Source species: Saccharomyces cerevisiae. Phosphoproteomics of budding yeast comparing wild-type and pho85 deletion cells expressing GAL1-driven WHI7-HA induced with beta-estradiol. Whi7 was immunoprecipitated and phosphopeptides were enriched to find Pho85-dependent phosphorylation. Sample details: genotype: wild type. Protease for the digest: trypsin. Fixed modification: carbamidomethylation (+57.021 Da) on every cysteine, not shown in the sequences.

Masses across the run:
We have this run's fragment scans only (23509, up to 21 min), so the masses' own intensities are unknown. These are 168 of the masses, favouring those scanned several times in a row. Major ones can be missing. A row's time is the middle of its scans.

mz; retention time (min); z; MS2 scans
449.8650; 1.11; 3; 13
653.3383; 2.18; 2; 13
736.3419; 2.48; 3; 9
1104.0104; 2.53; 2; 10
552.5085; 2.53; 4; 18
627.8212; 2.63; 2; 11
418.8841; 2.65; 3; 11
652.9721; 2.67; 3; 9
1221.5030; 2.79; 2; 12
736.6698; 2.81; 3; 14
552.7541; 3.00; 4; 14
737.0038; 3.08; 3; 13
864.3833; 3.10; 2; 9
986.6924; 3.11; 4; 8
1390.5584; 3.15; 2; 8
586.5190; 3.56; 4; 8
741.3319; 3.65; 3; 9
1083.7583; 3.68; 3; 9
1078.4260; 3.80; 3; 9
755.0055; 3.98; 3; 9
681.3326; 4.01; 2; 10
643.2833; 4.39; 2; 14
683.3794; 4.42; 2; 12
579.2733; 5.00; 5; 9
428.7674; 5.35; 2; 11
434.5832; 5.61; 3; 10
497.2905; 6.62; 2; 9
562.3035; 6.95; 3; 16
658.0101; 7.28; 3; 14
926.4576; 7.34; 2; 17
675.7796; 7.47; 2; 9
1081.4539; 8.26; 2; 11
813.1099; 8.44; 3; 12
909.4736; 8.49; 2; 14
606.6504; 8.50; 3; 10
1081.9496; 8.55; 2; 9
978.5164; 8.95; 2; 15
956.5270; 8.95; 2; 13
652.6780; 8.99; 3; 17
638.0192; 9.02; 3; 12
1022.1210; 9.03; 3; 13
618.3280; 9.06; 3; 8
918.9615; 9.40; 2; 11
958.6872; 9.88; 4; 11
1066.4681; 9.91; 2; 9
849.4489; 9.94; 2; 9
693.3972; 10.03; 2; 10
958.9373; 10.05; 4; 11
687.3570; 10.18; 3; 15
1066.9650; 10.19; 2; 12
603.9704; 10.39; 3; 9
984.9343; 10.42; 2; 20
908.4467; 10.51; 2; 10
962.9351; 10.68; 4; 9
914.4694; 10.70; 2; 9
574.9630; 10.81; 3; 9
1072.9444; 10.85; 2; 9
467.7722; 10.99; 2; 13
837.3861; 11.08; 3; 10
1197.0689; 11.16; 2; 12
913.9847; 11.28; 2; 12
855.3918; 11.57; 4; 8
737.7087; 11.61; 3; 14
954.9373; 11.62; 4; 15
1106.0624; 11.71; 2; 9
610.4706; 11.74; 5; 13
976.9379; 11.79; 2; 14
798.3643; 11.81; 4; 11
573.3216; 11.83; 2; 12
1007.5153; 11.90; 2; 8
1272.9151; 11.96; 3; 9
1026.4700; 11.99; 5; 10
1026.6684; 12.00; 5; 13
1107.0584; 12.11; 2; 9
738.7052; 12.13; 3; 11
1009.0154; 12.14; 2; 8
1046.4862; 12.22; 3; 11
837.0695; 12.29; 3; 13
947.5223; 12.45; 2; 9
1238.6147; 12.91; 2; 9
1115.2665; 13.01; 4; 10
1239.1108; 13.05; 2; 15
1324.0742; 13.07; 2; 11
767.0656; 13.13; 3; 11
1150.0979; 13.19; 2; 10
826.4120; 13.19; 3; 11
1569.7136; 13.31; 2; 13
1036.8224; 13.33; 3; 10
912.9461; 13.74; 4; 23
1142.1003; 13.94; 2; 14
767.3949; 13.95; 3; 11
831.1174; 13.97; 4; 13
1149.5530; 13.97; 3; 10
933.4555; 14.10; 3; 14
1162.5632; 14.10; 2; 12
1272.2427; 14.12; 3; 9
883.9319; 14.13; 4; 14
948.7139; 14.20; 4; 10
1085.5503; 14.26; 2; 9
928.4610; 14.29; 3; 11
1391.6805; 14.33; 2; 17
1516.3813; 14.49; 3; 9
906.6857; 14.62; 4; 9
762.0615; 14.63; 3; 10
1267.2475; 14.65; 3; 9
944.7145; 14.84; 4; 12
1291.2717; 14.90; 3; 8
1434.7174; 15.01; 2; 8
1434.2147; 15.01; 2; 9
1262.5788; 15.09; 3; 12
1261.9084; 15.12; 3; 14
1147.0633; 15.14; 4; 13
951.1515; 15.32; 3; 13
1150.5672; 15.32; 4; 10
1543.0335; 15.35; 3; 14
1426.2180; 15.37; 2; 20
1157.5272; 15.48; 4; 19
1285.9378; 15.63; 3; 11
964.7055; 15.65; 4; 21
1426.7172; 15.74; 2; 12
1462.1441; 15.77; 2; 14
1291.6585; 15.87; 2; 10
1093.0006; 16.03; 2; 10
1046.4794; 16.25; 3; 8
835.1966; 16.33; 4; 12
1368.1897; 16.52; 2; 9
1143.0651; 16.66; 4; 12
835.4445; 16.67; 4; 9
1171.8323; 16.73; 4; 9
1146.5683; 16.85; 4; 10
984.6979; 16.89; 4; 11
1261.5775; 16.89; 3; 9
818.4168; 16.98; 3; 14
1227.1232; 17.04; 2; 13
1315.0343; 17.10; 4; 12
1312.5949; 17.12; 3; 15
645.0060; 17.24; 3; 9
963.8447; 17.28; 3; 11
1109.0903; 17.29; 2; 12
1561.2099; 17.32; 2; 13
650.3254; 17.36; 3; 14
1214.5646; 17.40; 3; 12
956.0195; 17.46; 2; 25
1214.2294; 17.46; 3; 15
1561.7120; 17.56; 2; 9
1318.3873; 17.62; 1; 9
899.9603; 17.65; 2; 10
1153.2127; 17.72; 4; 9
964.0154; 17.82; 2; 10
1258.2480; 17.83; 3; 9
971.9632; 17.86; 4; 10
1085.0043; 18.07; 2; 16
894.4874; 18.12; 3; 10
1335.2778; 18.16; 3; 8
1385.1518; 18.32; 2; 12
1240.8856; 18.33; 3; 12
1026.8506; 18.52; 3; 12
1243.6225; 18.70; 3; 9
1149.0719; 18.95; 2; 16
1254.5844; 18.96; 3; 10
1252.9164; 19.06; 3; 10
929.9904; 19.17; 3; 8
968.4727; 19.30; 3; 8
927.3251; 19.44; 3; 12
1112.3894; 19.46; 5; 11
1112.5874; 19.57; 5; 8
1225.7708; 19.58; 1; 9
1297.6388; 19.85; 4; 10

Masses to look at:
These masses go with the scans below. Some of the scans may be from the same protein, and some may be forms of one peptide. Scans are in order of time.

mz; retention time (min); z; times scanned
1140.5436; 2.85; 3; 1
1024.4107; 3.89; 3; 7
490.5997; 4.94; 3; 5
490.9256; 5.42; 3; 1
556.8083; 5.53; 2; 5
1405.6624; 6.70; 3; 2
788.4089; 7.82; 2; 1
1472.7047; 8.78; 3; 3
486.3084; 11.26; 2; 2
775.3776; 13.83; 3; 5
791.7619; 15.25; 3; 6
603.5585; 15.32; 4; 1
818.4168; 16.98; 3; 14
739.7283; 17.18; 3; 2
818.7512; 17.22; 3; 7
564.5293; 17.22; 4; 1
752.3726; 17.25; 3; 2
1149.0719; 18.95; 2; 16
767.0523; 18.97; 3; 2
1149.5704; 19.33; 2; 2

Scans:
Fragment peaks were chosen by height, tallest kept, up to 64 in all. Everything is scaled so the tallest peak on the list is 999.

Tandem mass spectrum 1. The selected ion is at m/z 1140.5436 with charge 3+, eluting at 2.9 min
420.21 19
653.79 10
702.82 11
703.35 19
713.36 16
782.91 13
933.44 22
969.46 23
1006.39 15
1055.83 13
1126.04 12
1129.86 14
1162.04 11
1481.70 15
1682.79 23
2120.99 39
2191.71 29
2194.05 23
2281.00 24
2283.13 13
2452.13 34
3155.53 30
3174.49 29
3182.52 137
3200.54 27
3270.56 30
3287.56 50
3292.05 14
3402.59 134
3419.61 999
Matched peaks: 420.21 -> y4, 713.36 -> b8, 969.46 -> b10, 1162.04 -> y19++, 1481.70 -> b14, 1682.79 -> y14, 3182.52 -> b28-H2O, 3200.54 -> b28, 3270.56 -> b29-NH3, 3287.56 -> b29, 3419.61 -> precursor
Rank 1: AATAAAQQQQQQQQQQQQQQQQHQTQSISN - 90%
From: Cyclin-dependent kinases regulatory subunit (CKS1, P20486)

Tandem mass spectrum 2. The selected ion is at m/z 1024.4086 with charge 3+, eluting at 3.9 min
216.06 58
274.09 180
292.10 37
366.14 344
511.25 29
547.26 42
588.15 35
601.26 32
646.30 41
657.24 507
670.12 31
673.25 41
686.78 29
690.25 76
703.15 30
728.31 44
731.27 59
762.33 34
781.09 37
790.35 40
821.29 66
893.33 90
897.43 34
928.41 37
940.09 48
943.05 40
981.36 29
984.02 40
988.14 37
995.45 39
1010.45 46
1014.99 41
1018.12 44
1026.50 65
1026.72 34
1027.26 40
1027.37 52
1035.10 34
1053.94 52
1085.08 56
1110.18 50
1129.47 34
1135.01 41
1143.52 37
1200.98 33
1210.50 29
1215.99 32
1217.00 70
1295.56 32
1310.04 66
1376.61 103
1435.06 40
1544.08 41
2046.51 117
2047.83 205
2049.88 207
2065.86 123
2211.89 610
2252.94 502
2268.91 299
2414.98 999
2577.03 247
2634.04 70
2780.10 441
Matched peaks: no ion series assigned
Rank 1: none found

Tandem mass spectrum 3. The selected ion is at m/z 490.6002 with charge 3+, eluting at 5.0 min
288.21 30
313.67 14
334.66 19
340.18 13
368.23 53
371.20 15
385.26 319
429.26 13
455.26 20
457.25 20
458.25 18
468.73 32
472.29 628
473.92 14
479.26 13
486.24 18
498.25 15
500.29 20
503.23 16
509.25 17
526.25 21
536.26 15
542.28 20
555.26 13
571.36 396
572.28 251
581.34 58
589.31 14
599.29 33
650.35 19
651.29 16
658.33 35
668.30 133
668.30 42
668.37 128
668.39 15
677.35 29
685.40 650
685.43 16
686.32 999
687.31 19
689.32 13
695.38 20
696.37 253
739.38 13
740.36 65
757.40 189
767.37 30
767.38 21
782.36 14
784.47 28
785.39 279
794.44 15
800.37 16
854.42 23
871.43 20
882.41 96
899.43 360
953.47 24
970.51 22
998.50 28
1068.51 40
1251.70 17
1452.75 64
Matched peaks: 288.21 -> y2, 334.66 -> b6-H2O++, 368.23 -> y3-NH3, 385.26 -> y3, 455.26 -> y4-NH3, 457.25 -> b4, 472.29 -> y4, 555.26 -> b5-NH3, 571.36 -> y5, 572.28 -> b5, 658.33 -> a6, 668.37 -> y6-NH3, 685.40 -> y6, 686.32 -> b6, 757.40 -> a7, 767.38 -> b7-H2O, 784.47 -> y7, 785.39 -> b7, 871.43 -> a8, 882.41 -> b8-NH3, 899.43 -> b8, 970.51 -> a9, 998.50 -> b9, 1068.51 -> b10-NH3
Rank 1: SNRVDNVNVSPLR - 99%
From: Protein SRL3 (SRL3, P36167)

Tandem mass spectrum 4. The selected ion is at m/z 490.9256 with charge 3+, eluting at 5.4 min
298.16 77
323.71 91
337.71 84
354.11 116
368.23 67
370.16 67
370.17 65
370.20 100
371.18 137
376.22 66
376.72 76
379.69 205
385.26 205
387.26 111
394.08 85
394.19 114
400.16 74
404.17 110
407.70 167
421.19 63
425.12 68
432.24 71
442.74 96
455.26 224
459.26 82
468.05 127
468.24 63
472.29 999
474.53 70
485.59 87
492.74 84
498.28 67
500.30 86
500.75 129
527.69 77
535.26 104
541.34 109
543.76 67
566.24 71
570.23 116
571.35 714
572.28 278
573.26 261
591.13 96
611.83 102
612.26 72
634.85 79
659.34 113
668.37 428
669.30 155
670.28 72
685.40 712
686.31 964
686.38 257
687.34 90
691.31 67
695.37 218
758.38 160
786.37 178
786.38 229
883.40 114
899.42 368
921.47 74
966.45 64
Compared with scan 3, this peptide measures about 0.98 Da heavier. Recurring here: scan 3's y3, y4, y5 and y6. Shifted by that mass: scan 3's b5 to 573.26, b7 to 786.37.
Matched peaks: 368.23 -> y3-NH3, 385.26 -> y3, 455.26 -> y4-NH3, 472.29 -> y4, 498.28 -> y9-H2O++, 535.26 -> b10-NH3++, 543.76 -> b10++, 571.35 -> y5, 573.26 -> b5, 634.85 -> y11++, 668.37 -> y6-NH3, 669.30 -> b6-H2O, 670.28 -> b6-NH3, 685.40 -> y6, 786.37 -> b7, 883.40 -> b8-NH3
Rank 1: SN[Deamidated]RVDNVNVSPLR - 60% / SNRVDNVNVSPLR isolated at M+1 - 15% / SNRVDN[Deamidated]VNVSPLR - 5%
From: Protein SRL3 (SRL3, P36167)

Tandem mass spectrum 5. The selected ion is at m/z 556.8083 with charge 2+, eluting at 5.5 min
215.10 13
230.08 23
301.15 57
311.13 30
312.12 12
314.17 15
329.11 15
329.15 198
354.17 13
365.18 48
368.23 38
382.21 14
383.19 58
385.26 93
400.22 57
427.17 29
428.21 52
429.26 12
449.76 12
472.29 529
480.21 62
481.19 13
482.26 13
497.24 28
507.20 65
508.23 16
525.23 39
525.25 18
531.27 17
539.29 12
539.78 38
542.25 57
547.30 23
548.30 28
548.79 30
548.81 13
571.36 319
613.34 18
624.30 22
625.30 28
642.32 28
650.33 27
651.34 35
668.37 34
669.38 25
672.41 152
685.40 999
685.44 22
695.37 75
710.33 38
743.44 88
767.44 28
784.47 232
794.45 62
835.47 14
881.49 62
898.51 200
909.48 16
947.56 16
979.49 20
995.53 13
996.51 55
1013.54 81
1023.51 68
Compared with scan 3, this peptide measures about 357.18 Da lighter. The peaks in common include scan 3's y3, y4, y5, y6 and y7. Moved by the same mass: scan 3's b5 to 215.10 (b2 here), b6 to 329.15 (b3 here), b7 to 428.21 (b4 here), b8 to 542.25 (b5 here).
Matched peaks: 215.10 -> b2, 301.15 -> a3, 311.13 -> b3-H2O, 312.12 -> b3-NH3, 329.15 -> b3, 368.23 -> y3-NH3, 385.26 -> y3, 400.22 -> a4, 428.21 -> b4, 449.76 -> y8++, 472.29 -> y4, 525.23 -> b5-NH3, 542.25 -> b5, 548.30 -> precursor-NH3++, 571.36 -> y5, 624.30 -> b6-NH3, 668.37 -> y6-NH3, 685.40 -> y6, 767.44 -> y7-NH3, 784.47 -> y7, 881.49 -> y8-NH3, 898.51 -> y8, 995.53 -> y9-H2O, 996.51 -> y9-NH3, 1013.54 -> y9
Rank 1: VDNVNVSPLR - 99%
From: Protein SRL3 (SRL3, P36167)

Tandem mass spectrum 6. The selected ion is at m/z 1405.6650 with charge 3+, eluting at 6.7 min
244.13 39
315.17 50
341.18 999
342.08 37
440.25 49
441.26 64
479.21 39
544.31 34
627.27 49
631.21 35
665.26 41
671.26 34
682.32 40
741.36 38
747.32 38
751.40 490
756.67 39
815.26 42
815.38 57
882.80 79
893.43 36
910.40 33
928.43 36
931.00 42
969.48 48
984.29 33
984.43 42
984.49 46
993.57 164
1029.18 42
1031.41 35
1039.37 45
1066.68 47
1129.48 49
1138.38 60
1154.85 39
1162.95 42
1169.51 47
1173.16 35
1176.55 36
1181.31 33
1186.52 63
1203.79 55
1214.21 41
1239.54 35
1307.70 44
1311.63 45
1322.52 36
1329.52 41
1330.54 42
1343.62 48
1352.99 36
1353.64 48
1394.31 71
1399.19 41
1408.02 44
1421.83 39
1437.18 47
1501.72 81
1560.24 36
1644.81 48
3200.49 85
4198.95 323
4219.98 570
Matched peaks: 244.13 -> b3, 315.17 -> b4, 341.18 -> y3, 440.25 -> y4, 682.32 -> y6-NH3, 910.40 -> y8-H2O, 928.43 -> y8, 969.48 -> b10, 1343.62 -> y12, 1353.64 -> b13, 3200.49 -> b28
Rank 1: AATAAAQQQQQQQQQQQQQQQQHQTQSISNDMQVPPQ - 90%
From: Cyclin-dependent kinases regulatory subunit (CKS1, P20486)

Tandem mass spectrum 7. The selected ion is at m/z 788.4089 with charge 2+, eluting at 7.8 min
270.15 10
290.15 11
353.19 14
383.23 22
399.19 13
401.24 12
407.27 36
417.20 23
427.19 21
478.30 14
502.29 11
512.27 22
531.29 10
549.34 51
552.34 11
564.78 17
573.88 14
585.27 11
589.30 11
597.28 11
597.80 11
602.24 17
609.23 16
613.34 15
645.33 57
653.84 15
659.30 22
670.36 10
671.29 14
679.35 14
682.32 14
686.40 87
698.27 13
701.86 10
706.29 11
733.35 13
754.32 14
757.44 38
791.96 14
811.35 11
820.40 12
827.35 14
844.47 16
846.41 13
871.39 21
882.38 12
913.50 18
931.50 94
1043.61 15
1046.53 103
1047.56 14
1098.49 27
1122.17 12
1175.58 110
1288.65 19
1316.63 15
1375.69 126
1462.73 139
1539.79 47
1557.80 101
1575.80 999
Matched peaks: 270.15 -> b3-H2O, 290.15 -> int(AAF), 383.23 -> b4-H2O, 401.24 -> b4, 407.27 -> y3, 417.20 -> int(SSLE), 478.30 -> y4, 512.27 -> b5-H2O, 549.34 -> y5, 585.27 -> b12++, 679.35 -> y13-H2O++, 686.40 -> y6, 757.44 -> y7, 844.47 -> y8, 913.50 -> y9-H2O, 931.50 -> y9, 1046.53 -> y10, 1098.49 -> b11, 1175.58 -> y11, 1288.65 -> y12, 1316.63 -> b13, 1375.69 -> y13, 1462.73 -> y14, 1575.80 -> precursor
Rank 1: LSSLEDSSAHAAFLK - 99%
From: Protein SRL3 (SRL3, P36167)

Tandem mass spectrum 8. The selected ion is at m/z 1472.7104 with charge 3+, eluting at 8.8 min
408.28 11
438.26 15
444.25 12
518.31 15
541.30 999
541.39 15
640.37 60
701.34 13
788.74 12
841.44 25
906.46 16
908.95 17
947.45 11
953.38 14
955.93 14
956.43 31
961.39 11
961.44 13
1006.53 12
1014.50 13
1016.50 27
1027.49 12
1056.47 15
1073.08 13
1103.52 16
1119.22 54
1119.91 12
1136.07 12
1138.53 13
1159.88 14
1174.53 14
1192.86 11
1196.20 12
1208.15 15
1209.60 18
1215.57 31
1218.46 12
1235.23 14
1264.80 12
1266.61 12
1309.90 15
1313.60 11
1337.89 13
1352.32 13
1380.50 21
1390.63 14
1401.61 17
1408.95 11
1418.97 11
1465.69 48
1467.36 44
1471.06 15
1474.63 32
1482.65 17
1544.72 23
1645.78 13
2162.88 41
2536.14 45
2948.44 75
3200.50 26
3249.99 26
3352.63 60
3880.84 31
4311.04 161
Matched peaks: no ion series assigned
Rank 1: no peptide assigned

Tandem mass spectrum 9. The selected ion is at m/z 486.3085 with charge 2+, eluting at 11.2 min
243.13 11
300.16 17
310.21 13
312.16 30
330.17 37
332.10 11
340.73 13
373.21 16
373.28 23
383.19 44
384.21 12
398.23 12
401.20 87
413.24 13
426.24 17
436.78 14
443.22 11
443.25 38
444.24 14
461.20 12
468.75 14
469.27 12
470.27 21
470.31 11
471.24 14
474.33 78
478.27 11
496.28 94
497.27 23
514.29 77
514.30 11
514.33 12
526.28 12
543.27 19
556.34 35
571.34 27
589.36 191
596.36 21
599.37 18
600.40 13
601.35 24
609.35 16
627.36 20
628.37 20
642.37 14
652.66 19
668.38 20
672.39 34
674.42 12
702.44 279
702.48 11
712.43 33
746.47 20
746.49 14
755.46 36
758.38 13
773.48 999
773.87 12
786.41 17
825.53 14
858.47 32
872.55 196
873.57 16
Matched peaks: 300.16 -> int(AID), 312.16 -> int(IDT-H2O), 330.17 -> int(IDT), 373.28 -> y3, 401.20 -> int(AIDT), 436.78 -> y8++, 443.25 -> int(IDTL), 474.33 -> y4, 571.34 -> y5-H2O, 589.36 -> y5, 702.44 -> y6, 712.43 -> b7, 755.46 -> y7-H2O, 773.48 -> y7, 872.55 -> y8
Rank 1: VVAIDTLLK - 99%
From: Protein SRL3 (SRL3, P36167)

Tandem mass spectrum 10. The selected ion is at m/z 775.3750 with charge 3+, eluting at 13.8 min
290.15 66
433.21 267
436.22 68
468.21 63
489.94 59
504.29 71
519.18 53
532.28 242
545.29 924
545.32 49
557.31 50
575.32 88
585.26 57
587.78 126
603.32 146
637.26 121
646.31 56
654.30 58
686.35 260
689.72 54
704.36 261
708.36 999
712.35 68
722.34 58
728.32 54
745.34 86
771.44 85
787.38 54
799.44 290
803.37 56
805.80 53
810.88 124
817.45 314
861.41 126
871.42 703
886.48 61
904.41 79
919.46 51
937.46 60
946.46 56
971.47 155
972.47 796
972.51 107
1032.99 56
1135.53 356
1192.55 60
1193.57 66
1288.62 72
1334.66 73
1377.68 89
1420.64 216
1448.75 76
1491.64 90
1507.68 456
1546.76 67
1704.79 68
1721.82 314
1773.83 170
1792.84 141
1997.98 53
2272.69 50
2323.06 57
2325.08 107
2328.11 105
Matched peaks: 433.21 -> b3, 532.28 -> b4, 575.32 -> a5, 603.32 -> b5, 704.36 -> y6-H2O, 861.41 -> y16++, 937.46 -> y18-H2O++, 946.46 -> y18++, 1032.99 -> y19-NH3++, 1704.79 -> y16-NH3, 1721.82 -> y16, 1792.84 -> y17
Rank 1: LEW[Trp->Kynurenin]VAYISNGGGSTYYPDTVK - 35%

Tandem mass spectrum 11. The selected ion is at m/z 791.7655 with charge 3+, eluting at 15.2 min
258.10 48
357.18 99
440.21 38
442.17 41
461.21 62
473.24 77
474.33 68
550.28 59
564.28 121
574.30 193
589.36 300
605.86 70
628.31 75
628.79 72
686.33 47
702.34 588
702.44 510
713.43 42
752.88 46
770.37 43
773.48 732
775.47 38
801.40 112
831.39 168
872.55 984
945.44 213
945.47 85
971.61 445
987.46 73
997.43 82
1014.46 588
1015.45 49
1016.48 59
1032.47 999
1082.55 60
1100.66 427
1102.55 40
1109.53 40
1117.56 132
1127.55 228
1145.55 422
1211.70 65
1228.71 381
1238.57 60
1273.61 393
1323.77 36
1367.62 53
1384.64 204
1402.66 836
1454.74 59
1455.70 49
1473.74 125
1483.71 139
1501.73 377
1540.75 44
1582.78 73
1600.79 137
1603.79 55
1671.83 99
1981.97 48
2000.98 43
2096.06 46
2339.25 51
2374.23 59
Against scan 9, this peptide measures about 1401.67 Da heavier. Shared peaks include scan 9's y4, y5, y6, y7 and y8.
Matched peaks: 357.18 -> int(QEV), 473.24 -> b4, 474.33 -> y4, 564.28 -> b10-H2O++, 574.30 -> b5, 589.36 -> y5, 605.86 -> y11-H2O++, 628.31 -> b11-H2O++, 628.79 -> b11-NH3++, 702.44 -> y6, 773.48 -> y7, 831.39 -> b7, 872.55 -> y8, 945.44 -> b8, 971.61 -> y9, 1014.46 -> b9-H2O, 1015.45 -> b9-NH3, 1032.47 -> b9, 1100.66 -> y10, 1117.56 -> a10, 1127.55 -> b10-H2O, 1145.55 -> b10, 1211.70 -> y11-NH3, 1228.71 -> y11, 1273.61 -> b11, 1384.64 -> b12-H2O, 1402.66 -> b12, 1473.74 -> a13, 1483.71 -> b13-H2O, 1501.73 -> b13, 1582.78 -> b14-H2O, 1600.79 -> b14, 1671.83 -> b15, 2000.98 -> b18, 2096.06 -> b19-H2O
Rank 1: RTQSTQENSLQEVVAIDTLLK - 99%
From: Protein SRL3 (SRL3, P36167)

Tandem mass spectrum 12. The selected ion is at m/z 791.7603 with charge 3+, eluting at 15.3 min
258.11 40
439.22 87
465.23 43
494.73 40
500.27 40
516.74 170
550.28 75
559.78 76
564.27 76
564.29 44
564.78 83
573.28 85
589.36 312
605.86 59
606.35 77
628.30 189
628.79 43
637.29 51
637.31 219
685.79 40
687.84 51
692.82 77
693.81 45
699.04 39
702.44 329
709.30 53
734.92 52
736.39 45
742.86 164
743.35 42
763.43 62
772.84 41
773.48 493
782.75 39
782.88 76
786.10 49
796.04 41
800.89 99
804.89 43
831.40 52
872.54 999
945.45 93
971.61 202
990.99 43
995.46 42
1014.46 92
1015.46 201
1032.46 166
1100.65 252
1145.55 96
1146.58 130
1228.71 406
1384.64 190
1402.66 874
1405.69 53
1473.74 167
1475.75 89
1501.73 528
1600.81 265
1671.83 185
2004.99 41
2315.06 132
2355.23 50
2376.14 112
The same precursor as scan 11 and at about the same time. The peaks in common include that scan's b15, y5, y6, y7, y8, y9, y10 and y11.
Matched peaks: 258.11 -> int(QE), 516.74 -> b9++, 564.27 -> b10-H2O++, 564.78 -> b10-NH3++, 573.28 -> b10++, 589.36 -> y5, 605.86 -> y11-H2O++, 606.35 -> y11-NH3++, 628.30 -> b11-H2O++, 628.79 -> b11-NH3++, 637.31 -> b11++, 692.82 -> b12-H2O++, 702.44 -> y6, 742.86 -> b13-NH3++, 763.43 -> y14-NH3++, 773.48 -> y7, 800.89 -> b14++, 831.40 -> b7, 872.54 -> y8, 945.45 -> b8, 971.61 -> y9, 1014.46 -> b9-H2O, 1015.46 -> b9-NH3, 1032.46 -> b9, 1100.65 -> y10, 1145.55 -> b10, 1228.71 -> y11, 1384.64 -> b12-H2O, 1402.66 -> b12, 1501.73 -> b13, 1600.81 -> b14, 1671.83 -> b15
Rank 1: RTQSTQENSLQEVVAIDTLLK - 99%
From: Protein SRL3 (SRL3, P36167)

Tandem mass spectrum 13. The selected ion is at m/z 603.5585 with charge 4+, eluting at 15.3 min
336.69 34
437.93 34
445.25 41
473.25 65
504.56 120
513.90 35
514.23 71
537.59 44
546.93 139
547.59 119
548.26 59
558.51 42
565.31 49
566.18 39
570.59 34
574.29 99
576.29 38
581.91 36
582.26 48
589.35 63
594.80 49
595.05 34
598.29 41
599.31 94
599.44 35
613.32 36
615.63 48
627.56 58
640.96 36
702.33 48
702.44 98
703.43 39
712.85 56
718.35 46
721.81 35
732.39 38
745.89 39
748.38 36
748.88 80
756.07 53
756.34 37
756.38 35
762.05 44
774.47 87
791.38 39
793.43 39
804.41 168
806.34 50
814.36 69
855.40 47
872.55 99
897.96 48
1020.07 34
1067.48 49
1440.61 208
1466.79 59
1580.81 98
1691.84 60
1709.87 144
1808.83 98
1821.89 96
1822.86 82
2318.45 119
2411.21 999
Matched peaks: 445.25 -> a4, 473.25 -> b4, 574.29 -> b5, 589.35 -> y5, 599.31 -> precursor-NH3++++, 702.44 -> y6, 804.41 -> precursor+++, 814.36 -> b7-NH3, 855.40 -> b15++, 872.55 -> y8, 1440.61 -> b12, 1466.79 -> y13, 1580.81 -> y14, 1691.84 -> y15-H2O, 1709.87 -> y15, 1822.86 -> b16, 2411.21 -> precursor
Rank 1: RTQSTQENSLQEVVAIDTLLK, carrying a calcium ion in place of two protons (+37.947 Da) at an undetermined site - 40%
From: Protein SRL3 (SRL3, P36167), if the peptide is right

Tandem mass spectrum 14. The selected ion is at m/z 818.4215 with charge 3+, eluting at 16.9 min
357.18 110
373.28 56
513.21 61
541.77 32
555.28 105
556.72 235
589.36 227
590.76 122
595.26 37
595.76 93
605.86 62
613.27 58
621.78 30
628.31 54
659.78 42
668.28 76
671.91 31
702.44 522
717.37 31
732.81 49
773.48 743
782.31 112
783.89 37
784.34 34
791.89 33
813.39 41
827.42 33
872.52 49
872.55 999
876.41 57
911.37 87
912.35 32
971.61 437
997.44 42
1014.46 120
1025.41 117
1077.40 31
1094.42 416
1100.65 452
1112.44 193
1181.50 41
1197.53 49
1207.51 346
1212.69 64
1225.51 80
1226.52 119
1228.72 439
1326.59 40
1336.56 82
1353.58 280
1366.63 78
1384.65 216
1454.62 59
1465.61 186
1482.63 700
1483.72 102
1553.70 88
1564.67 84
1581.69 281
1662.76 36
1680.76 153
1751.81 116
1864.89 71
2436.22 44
Matched peaks: 357.18 -> int(QEV), 373.28 -> y3, 513.21 -> b8++, 556.72 -> b9++, 589.36 -> y5, 605.86 -> y11-H2O++, 613.27 -> b10++, 628.31 -> b11-H3PO4++, 668.28 -> b11-H2O++, 702.44 -> y6, 732.81 -> b12-H2O++, 773.48 -> y7, 782.31 -> b6, 791.89 -> b14-H3PO4++, 813.39 -> b7-H3PO4, 827.42 -> b15-H3PO4++, 872.55 -> y8, 876.41 -> b15++, 911.37 -> b7, 971.61 -> y9, 1014.46 -> b9-H3PO4, 1025.41 -> b8, 1094.42 -> b9-H2O, 1100.65 -> y10, 1112.44 -> b9, 1197.53 -> a10, 1207.51 -> b10-H2O, 1225.51 -> b10, 1226.52 -> b10 13C, 1228.72 -> y11, 1336.56 -> b11-NH3, 1353.58 -> b11, 1384.65 -> b12-H3PO4, 1454.62 -> a12, 1465.61 -> b12-NH3, 1482.63 -> b12, 1483.72 -> b13-H3PO4, 1553.70 -> a13, 1564.67 -> b13-NH3, 1581.69 -> b13, 1662.76 -> b14-H2O, 1680.76 -> b14, 1751.81 -> b15, 1864.89 -> b16
Rank 1: RTQS[Phospho]TQENSLQEVVAIDTLLK - 40% / RTQST[Phospho]QENSLQEVVAIDTLLK - 35% / RT[Phospho]QSTQENSLQEVVAIDTLLK - 25%
The fragments leave the site open.
From: Protein SRL3 (SRL3, P36167)

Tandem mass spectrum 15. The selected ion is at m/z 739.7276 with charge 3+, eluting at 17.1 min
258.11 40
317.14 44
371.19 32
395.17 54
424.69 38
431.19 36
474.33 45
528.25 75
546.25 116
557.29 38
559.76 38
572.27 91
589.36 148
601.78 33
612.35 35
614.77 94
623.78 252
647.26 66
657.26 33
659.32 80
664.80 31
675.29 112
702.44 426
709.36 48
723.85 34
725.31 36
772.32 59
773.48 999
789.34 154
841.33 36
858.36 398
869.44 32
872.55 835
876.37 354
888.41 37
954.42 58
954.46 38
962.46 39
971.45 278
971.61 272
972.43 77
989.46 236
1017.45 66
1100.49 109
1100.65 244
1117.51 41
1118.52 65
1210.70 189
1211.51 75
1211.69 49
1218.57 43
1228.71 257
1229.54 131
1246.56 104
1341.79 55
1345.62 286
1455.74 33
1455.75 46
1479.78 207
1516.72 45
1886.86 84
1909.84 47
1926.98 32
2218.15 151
Against scan 12, this peptide measures about 156.10 Da lighter. The peaks in common include scan 12's y5, y6, y7, y8, y9, y10 and y11. Shifted by that mass: that scan's b7 to 675.29 (b6 here), b8 to 789.34 (b7 here), b9 to 876.37 (b8 here), b10 to 989.46 (b9 here), b12 to 1246.56 (b11 here).
Matched peaks: 317.14 -> b3, 371.19 -> int(LQE), 474.33 -> y4, 528.25 -> b5-H2O, 546.25 -> b5, 589.36 -> y5, 675.29 -> b6, 702.44 -> y6, 772.32 -> b7-NH3, 773.48 -> y7, 789.34 -> b7, 858.36 -> b8-H2O, 872.55 -> y8, 876.37 -> b8, 971.45 -> b9-H2O, 971.61 -> y9, 972.43 -> b9-NH3, 989.46 -> b9, 1100.49 -> b10-NH3, 1100.65 -> y10, 1117.51 -> b10, 1210.70 -> y11-H2O, 1211.69 -> y11-NH3, 1228.71 -> y11, 1229.54 -> b11-NH3, 1246.56 -> b11, 1341.79 -> y12, 1345.62 -> b12
Rank 1: TQSTQENSLQEVVAIDTLLK - 99%
From: Protein SRL3 (SRL3, P36167)

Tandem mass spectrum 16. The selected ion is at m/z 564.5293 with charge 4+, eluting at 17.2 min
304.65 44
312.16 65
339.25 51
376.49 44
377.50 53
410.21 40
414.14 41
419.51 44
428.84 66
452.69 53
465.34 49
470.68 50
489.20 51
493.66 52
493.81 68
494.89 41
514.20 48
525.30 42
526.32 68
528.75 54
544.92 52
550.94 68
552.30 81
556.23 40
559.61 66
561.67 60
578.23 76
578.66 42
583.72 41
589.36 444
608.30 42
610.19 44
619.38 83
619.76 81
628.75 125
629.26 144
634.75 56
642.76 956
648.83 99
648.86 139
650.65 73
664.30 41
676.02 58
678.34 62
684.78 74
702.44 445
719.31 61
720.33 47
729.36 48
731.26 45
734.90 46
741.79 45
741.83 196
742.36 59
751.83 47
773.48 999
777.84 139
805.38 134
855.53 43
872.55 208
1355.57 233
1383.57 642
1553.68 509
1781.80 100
Matched peaks: 589.36 -> y5, 702.44 -> y6, 773.48 -> y7, 855.53 -> y8-NH3, 872.55 -> y8, 1355.57 -> a12, 1383.57 -> b12, 1553.68 -> b14, 1781.80 -> b16
Rank 1: TQSTQENSLQEVVAIDTLLK + a calcium ion in place of two protons (+37.947 Da) (site open) - 40%
From: Protein SRL3 (SRL3, P36167), if the peptide is right

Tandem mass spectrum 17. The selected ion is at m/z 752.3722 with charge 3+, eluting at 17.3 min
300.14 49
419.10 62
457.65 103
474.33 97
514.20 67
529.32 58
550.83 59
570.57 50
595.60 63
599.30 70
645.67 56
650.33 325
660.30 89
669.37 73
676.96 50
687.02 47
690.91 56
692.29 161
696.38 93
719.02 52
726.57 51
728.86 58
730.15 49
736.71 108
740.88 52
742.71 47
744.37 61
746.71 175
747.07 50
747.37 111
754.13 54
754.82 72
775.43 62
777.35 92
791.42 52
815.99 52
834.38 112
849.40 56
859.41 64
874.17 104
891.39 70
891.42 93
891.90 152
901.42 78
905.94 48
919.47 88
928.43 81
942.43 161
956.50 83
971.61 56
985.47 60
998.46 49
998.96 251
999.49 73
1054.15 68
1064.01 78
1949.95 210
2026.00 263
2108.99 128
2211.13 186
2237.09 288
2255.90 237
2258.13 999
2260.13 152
Matched peaks: 474.33 -> y4, 550.83 -> y10++, 746.71 -> precursor-NH3+++, 919.47 -> y16++, 971.61 -> y9, 2026.00 -> y18, 2108.99 -> b19
Rank 1: TQSTQENSLQEVVAIDTLLK + a calcium ion in place of two protons (+37.947 Da) (site open) - 40%
From: Protein SRL3 (SRL3, P36167), if the peptide is right

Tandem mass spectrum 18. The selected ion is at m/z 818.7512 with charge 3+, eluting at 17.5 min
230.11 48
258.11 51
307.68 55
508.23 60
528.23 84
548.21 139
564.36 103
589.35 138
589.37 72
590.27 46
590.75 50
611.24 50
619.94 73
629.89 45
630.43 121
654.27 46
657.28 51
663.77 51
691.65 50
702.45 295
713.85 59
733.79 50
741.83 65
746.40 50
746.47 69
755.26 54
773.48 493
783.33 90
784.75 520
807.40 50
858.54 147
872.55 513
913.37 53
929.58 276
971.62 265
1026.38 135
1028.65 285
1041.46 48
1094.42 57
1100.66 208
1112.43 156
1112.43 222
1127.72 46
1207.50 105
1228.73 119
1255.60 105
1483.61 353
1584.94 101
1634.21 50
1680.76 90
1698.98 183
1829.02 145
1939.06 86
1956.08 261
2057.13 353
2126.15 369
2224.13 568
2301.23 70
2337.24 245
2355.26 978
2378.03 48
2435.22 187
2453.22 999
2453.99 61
Matched peaks: 548.21 -> b9-NH3++, 589.35 -> y5, 654.27 -> b5, 702.45 -> y6, 741.83 -> b12++, 773.48 -> y7, 872.55 -> y8, 971.62 -> y9, 1094.42 -> b9-H2O, 1100.66 -> y10, 1112.43 -> b9, 1207.50 -> b10-H2O, 1228.73 -> y11, 1255.60 -> b11-H3PO4, 1680.76 -> b14, 2453.22 -> precursor
Rank 1: RTQST[Phospho]QENSLQEVVAIDTLLK isolated at M+1 - 35% / RT[Phospho]QSTQENSLQEVVAIDTLLK isolated at M+1 - 30% / RTQS[Phospho]TQENSLQEVVAIDTLLK isolated at M+1 - 15%
The fragments leave the site open.
From: Protein SRL3 (SRL3, P36167)

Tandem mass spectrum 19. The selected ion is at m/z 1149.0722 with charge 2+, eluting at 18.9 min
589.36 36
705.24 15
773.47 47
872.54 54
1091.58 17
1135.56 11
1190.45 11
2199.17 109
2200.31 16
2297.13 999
Matched peaks: 589.36 -> y5, 773.47 -> y7, 872.54 -> y8, 2297.13 -> precursor
Rank 1: TQSTQENS[Phospho]LQEVVAIDTLLK - 20% / TQS[Phospho]TQENSLQEVVAIDTLLK - 15% / TQST[Phospho]QENSLQEVVAIDTLLK - 10% / T[Phospho]QSTQENSLQEVVAIDTLLK - 10%
The fragments leave the site open.
From: Protein SRL3 (SRL3, P36167), if the peptide is right

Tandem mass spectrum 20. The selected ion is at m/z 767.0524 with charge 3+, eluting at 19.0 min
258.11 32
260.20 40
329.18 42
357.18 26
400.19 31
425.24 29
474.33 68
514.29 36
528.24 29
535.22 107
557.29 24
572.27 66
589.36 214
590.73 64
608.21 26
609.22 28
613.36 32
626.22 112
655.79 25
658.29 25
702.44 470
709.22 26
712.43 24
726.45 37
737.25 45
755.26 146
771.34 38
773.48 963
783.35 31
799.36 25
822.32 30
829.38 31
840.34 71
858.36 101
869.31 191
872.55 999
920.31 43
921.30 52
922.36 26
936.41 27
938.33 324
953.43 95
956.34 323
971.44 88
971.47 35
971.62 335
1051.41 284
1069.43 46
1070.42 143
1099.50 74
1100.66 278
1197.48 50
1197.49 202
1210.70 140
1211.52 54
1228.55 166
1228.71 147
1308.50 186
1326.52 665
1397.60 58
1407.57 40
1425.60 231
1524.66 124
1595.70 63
Matched peaks: 260.20 -> y2, 329.18 -> int(SLQ), 357.18 -> int(QEV), 474.33 -> y4, 528.24 -> b5-H3PO4, 589.36 -> y5, 608.21 -> b5-H2O, 609.22 -> b5-H2O 13C, 626.22 -> b5, 702.44 -> y6, 737.25 -> b6-H2O, 755.26 -> b6, 771.34 -> b7-H3PO4, 773.48 -> y7, 858.36 -> b8-H3PO4, 869.31 -> b7, 872.55 -> y8, 938.33 -> b8-H2O, 956.34 -> b8, 971.44 -> b9-H3PO4, 971.62 -> y9, 1051.41 -> b9-H2O, 1069.43 -> b9, 1070.42 -> b9 13C, 1099.50 -> b10-H3PO4, 1100.66 -> y10, 1197.48 -> b10, 1210.70 -> y11-H2O, 1228.55 -> b11-H3PO4, 1228.71 -> y11, 1308.50 -> b11-H2O, 1326.52 -> b11, 1397.60 -> a12, 1407.57 -> b12-H2O, 1425.60 -> b12, 1524.66 -> b13, 1595.70 -> b14
Rank 1: T[Phospho]QSTQENSLQEVVAIDTLLK isolated at M+2 - 65% / TQS[Phospho]TQENSLQEVVAIDTLLK isolated at M+2 - 20% / TQST[Phospho]QENSLQEVVAIDTLLK isolated at M+2 - 10%
The fragments leave the site open.
From: Protein SRL3 (SRL3, P36167)

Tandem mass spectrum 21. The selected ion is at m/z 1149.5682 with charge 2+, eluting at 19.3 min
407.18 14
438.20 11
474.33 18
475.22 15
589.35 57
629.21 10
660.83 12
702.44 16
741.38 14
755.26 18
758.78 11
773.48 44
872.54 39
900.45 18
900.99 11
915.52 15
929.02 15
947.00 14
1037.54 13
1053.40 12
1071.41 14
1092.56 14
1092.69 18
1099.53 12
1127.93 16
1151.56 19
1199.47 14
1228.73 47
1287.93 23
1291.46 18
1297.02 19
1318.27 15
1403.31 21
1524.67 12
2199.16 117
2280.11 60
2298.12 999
Matched peaks: 474.33 -> y4, 589.35 -> y5, 702.44 -> y6, 755.26 -> b6, 773.48 -> y7, 872.54 -> y8, 1228.73 -> y11, 1524.67 -> b13
Rank 1: T[Phospho]QSTQENSLQEVVAIDTLLK isolated at M+1 - 35% / TQST[Phospho]QENSLQEVVAIDTLLK isolated at M+1 - 30% / TQS[Phospho]TQENSLQEVVAIDTLLK isolated at M+1 - 20%
The fragments leave the site open.
From: Protein SRL3 (SRL3, P36167)

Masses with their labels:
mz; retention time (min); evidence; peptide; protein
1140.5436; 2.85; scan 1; AATAAAQQQQQQQQQQQQQQQQHQTQSISN; CKS1
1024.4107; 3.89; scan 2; not assigned; -
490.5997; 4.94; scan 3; SNRVDNVNVSPLR; SRL3
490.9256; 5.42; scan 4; SN[Deamidated]RVDNVNVSPLR (modification uncertain); SRL3
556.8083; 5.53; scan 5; VDNVNVSPLR; SRL3
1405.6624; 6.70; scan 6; AATAAAQQQQQQQQQQQQQQQQHQTQSISNDMQVPPQ; CKS1
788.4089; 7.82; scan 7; LSSLEDSSAHAAFLK; SRL3
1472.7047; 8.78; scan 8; not assigned; -
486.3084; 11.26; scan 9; VVAIDTLLK; SRL3
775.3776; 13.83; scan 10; LEW[Trp->Kynurenin]VAYISNGGGSTYYPDTVK (only a guess); -
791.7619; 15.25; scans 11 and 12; RTQSTQENSLQEVVAIDTLLK; SRL3
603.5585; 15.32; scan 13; RTQSTQENSLQEVVAIDTLLK + a calcium ion in place of two protons (+37.947 Da) (site open) (only a guess); SRL3, if the peptide is right
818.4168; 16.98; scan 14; RTQS[Phospho]TQENSLQEVVAIDTLLK (site uncertain); SRL3
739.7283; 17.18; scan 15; TQSTQENSLQEVVAIDTLLK; SRL3
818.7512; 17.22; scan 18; RTQST[Phospho]QENSLQEVVAIDTLLK isolated at M+1 (site uncertain); SRL3
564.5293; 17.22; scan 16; TQSTQENSLQEVVAIDTLLK, carrying a calcium ion in place of two protons (+37.947 Da) at an undetermined site (only a guess); SRL3, if the peptide is right
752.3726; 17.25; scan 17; TQSTQENSLQEVVAIDTLLK, carrying a calcium ion in place of two protons (+37.947 Da) at an undetermined site (only a guess); SRL3, if the peptide is right
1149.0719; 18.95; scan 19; TQSTQENS[Phospho]LQEVVAIDTLLK (only a guess); SRL3, if the peptide is right
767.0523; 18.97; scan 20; T[Phospho]QSTQENSLQEVVAIDTLLK isolated at M+2 (site uncertain); SRL3
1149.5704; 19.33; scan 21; T[Phospho]QSTQENSLQEVVAIDTLLK isolated at M+1 (site uncertain); SRL3

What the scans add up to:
- Scans 1 and 6: 2 peptides of Cyclin-dependent kinases regulatory subunit (CKS1, P20486). These scans cover residues 112-148 of its 150 residues.
- Scans 3, 4, 5, 7, 9, 11, 12, 14, 15, 18, 20 and 21: 6 peptides of Protein SRL3 (SRL3, P36167). These scans cover residues 180-194, 203-215 and 221-241 of its 246 residues. Scans 13, 16, 17 and 19 may belong here too.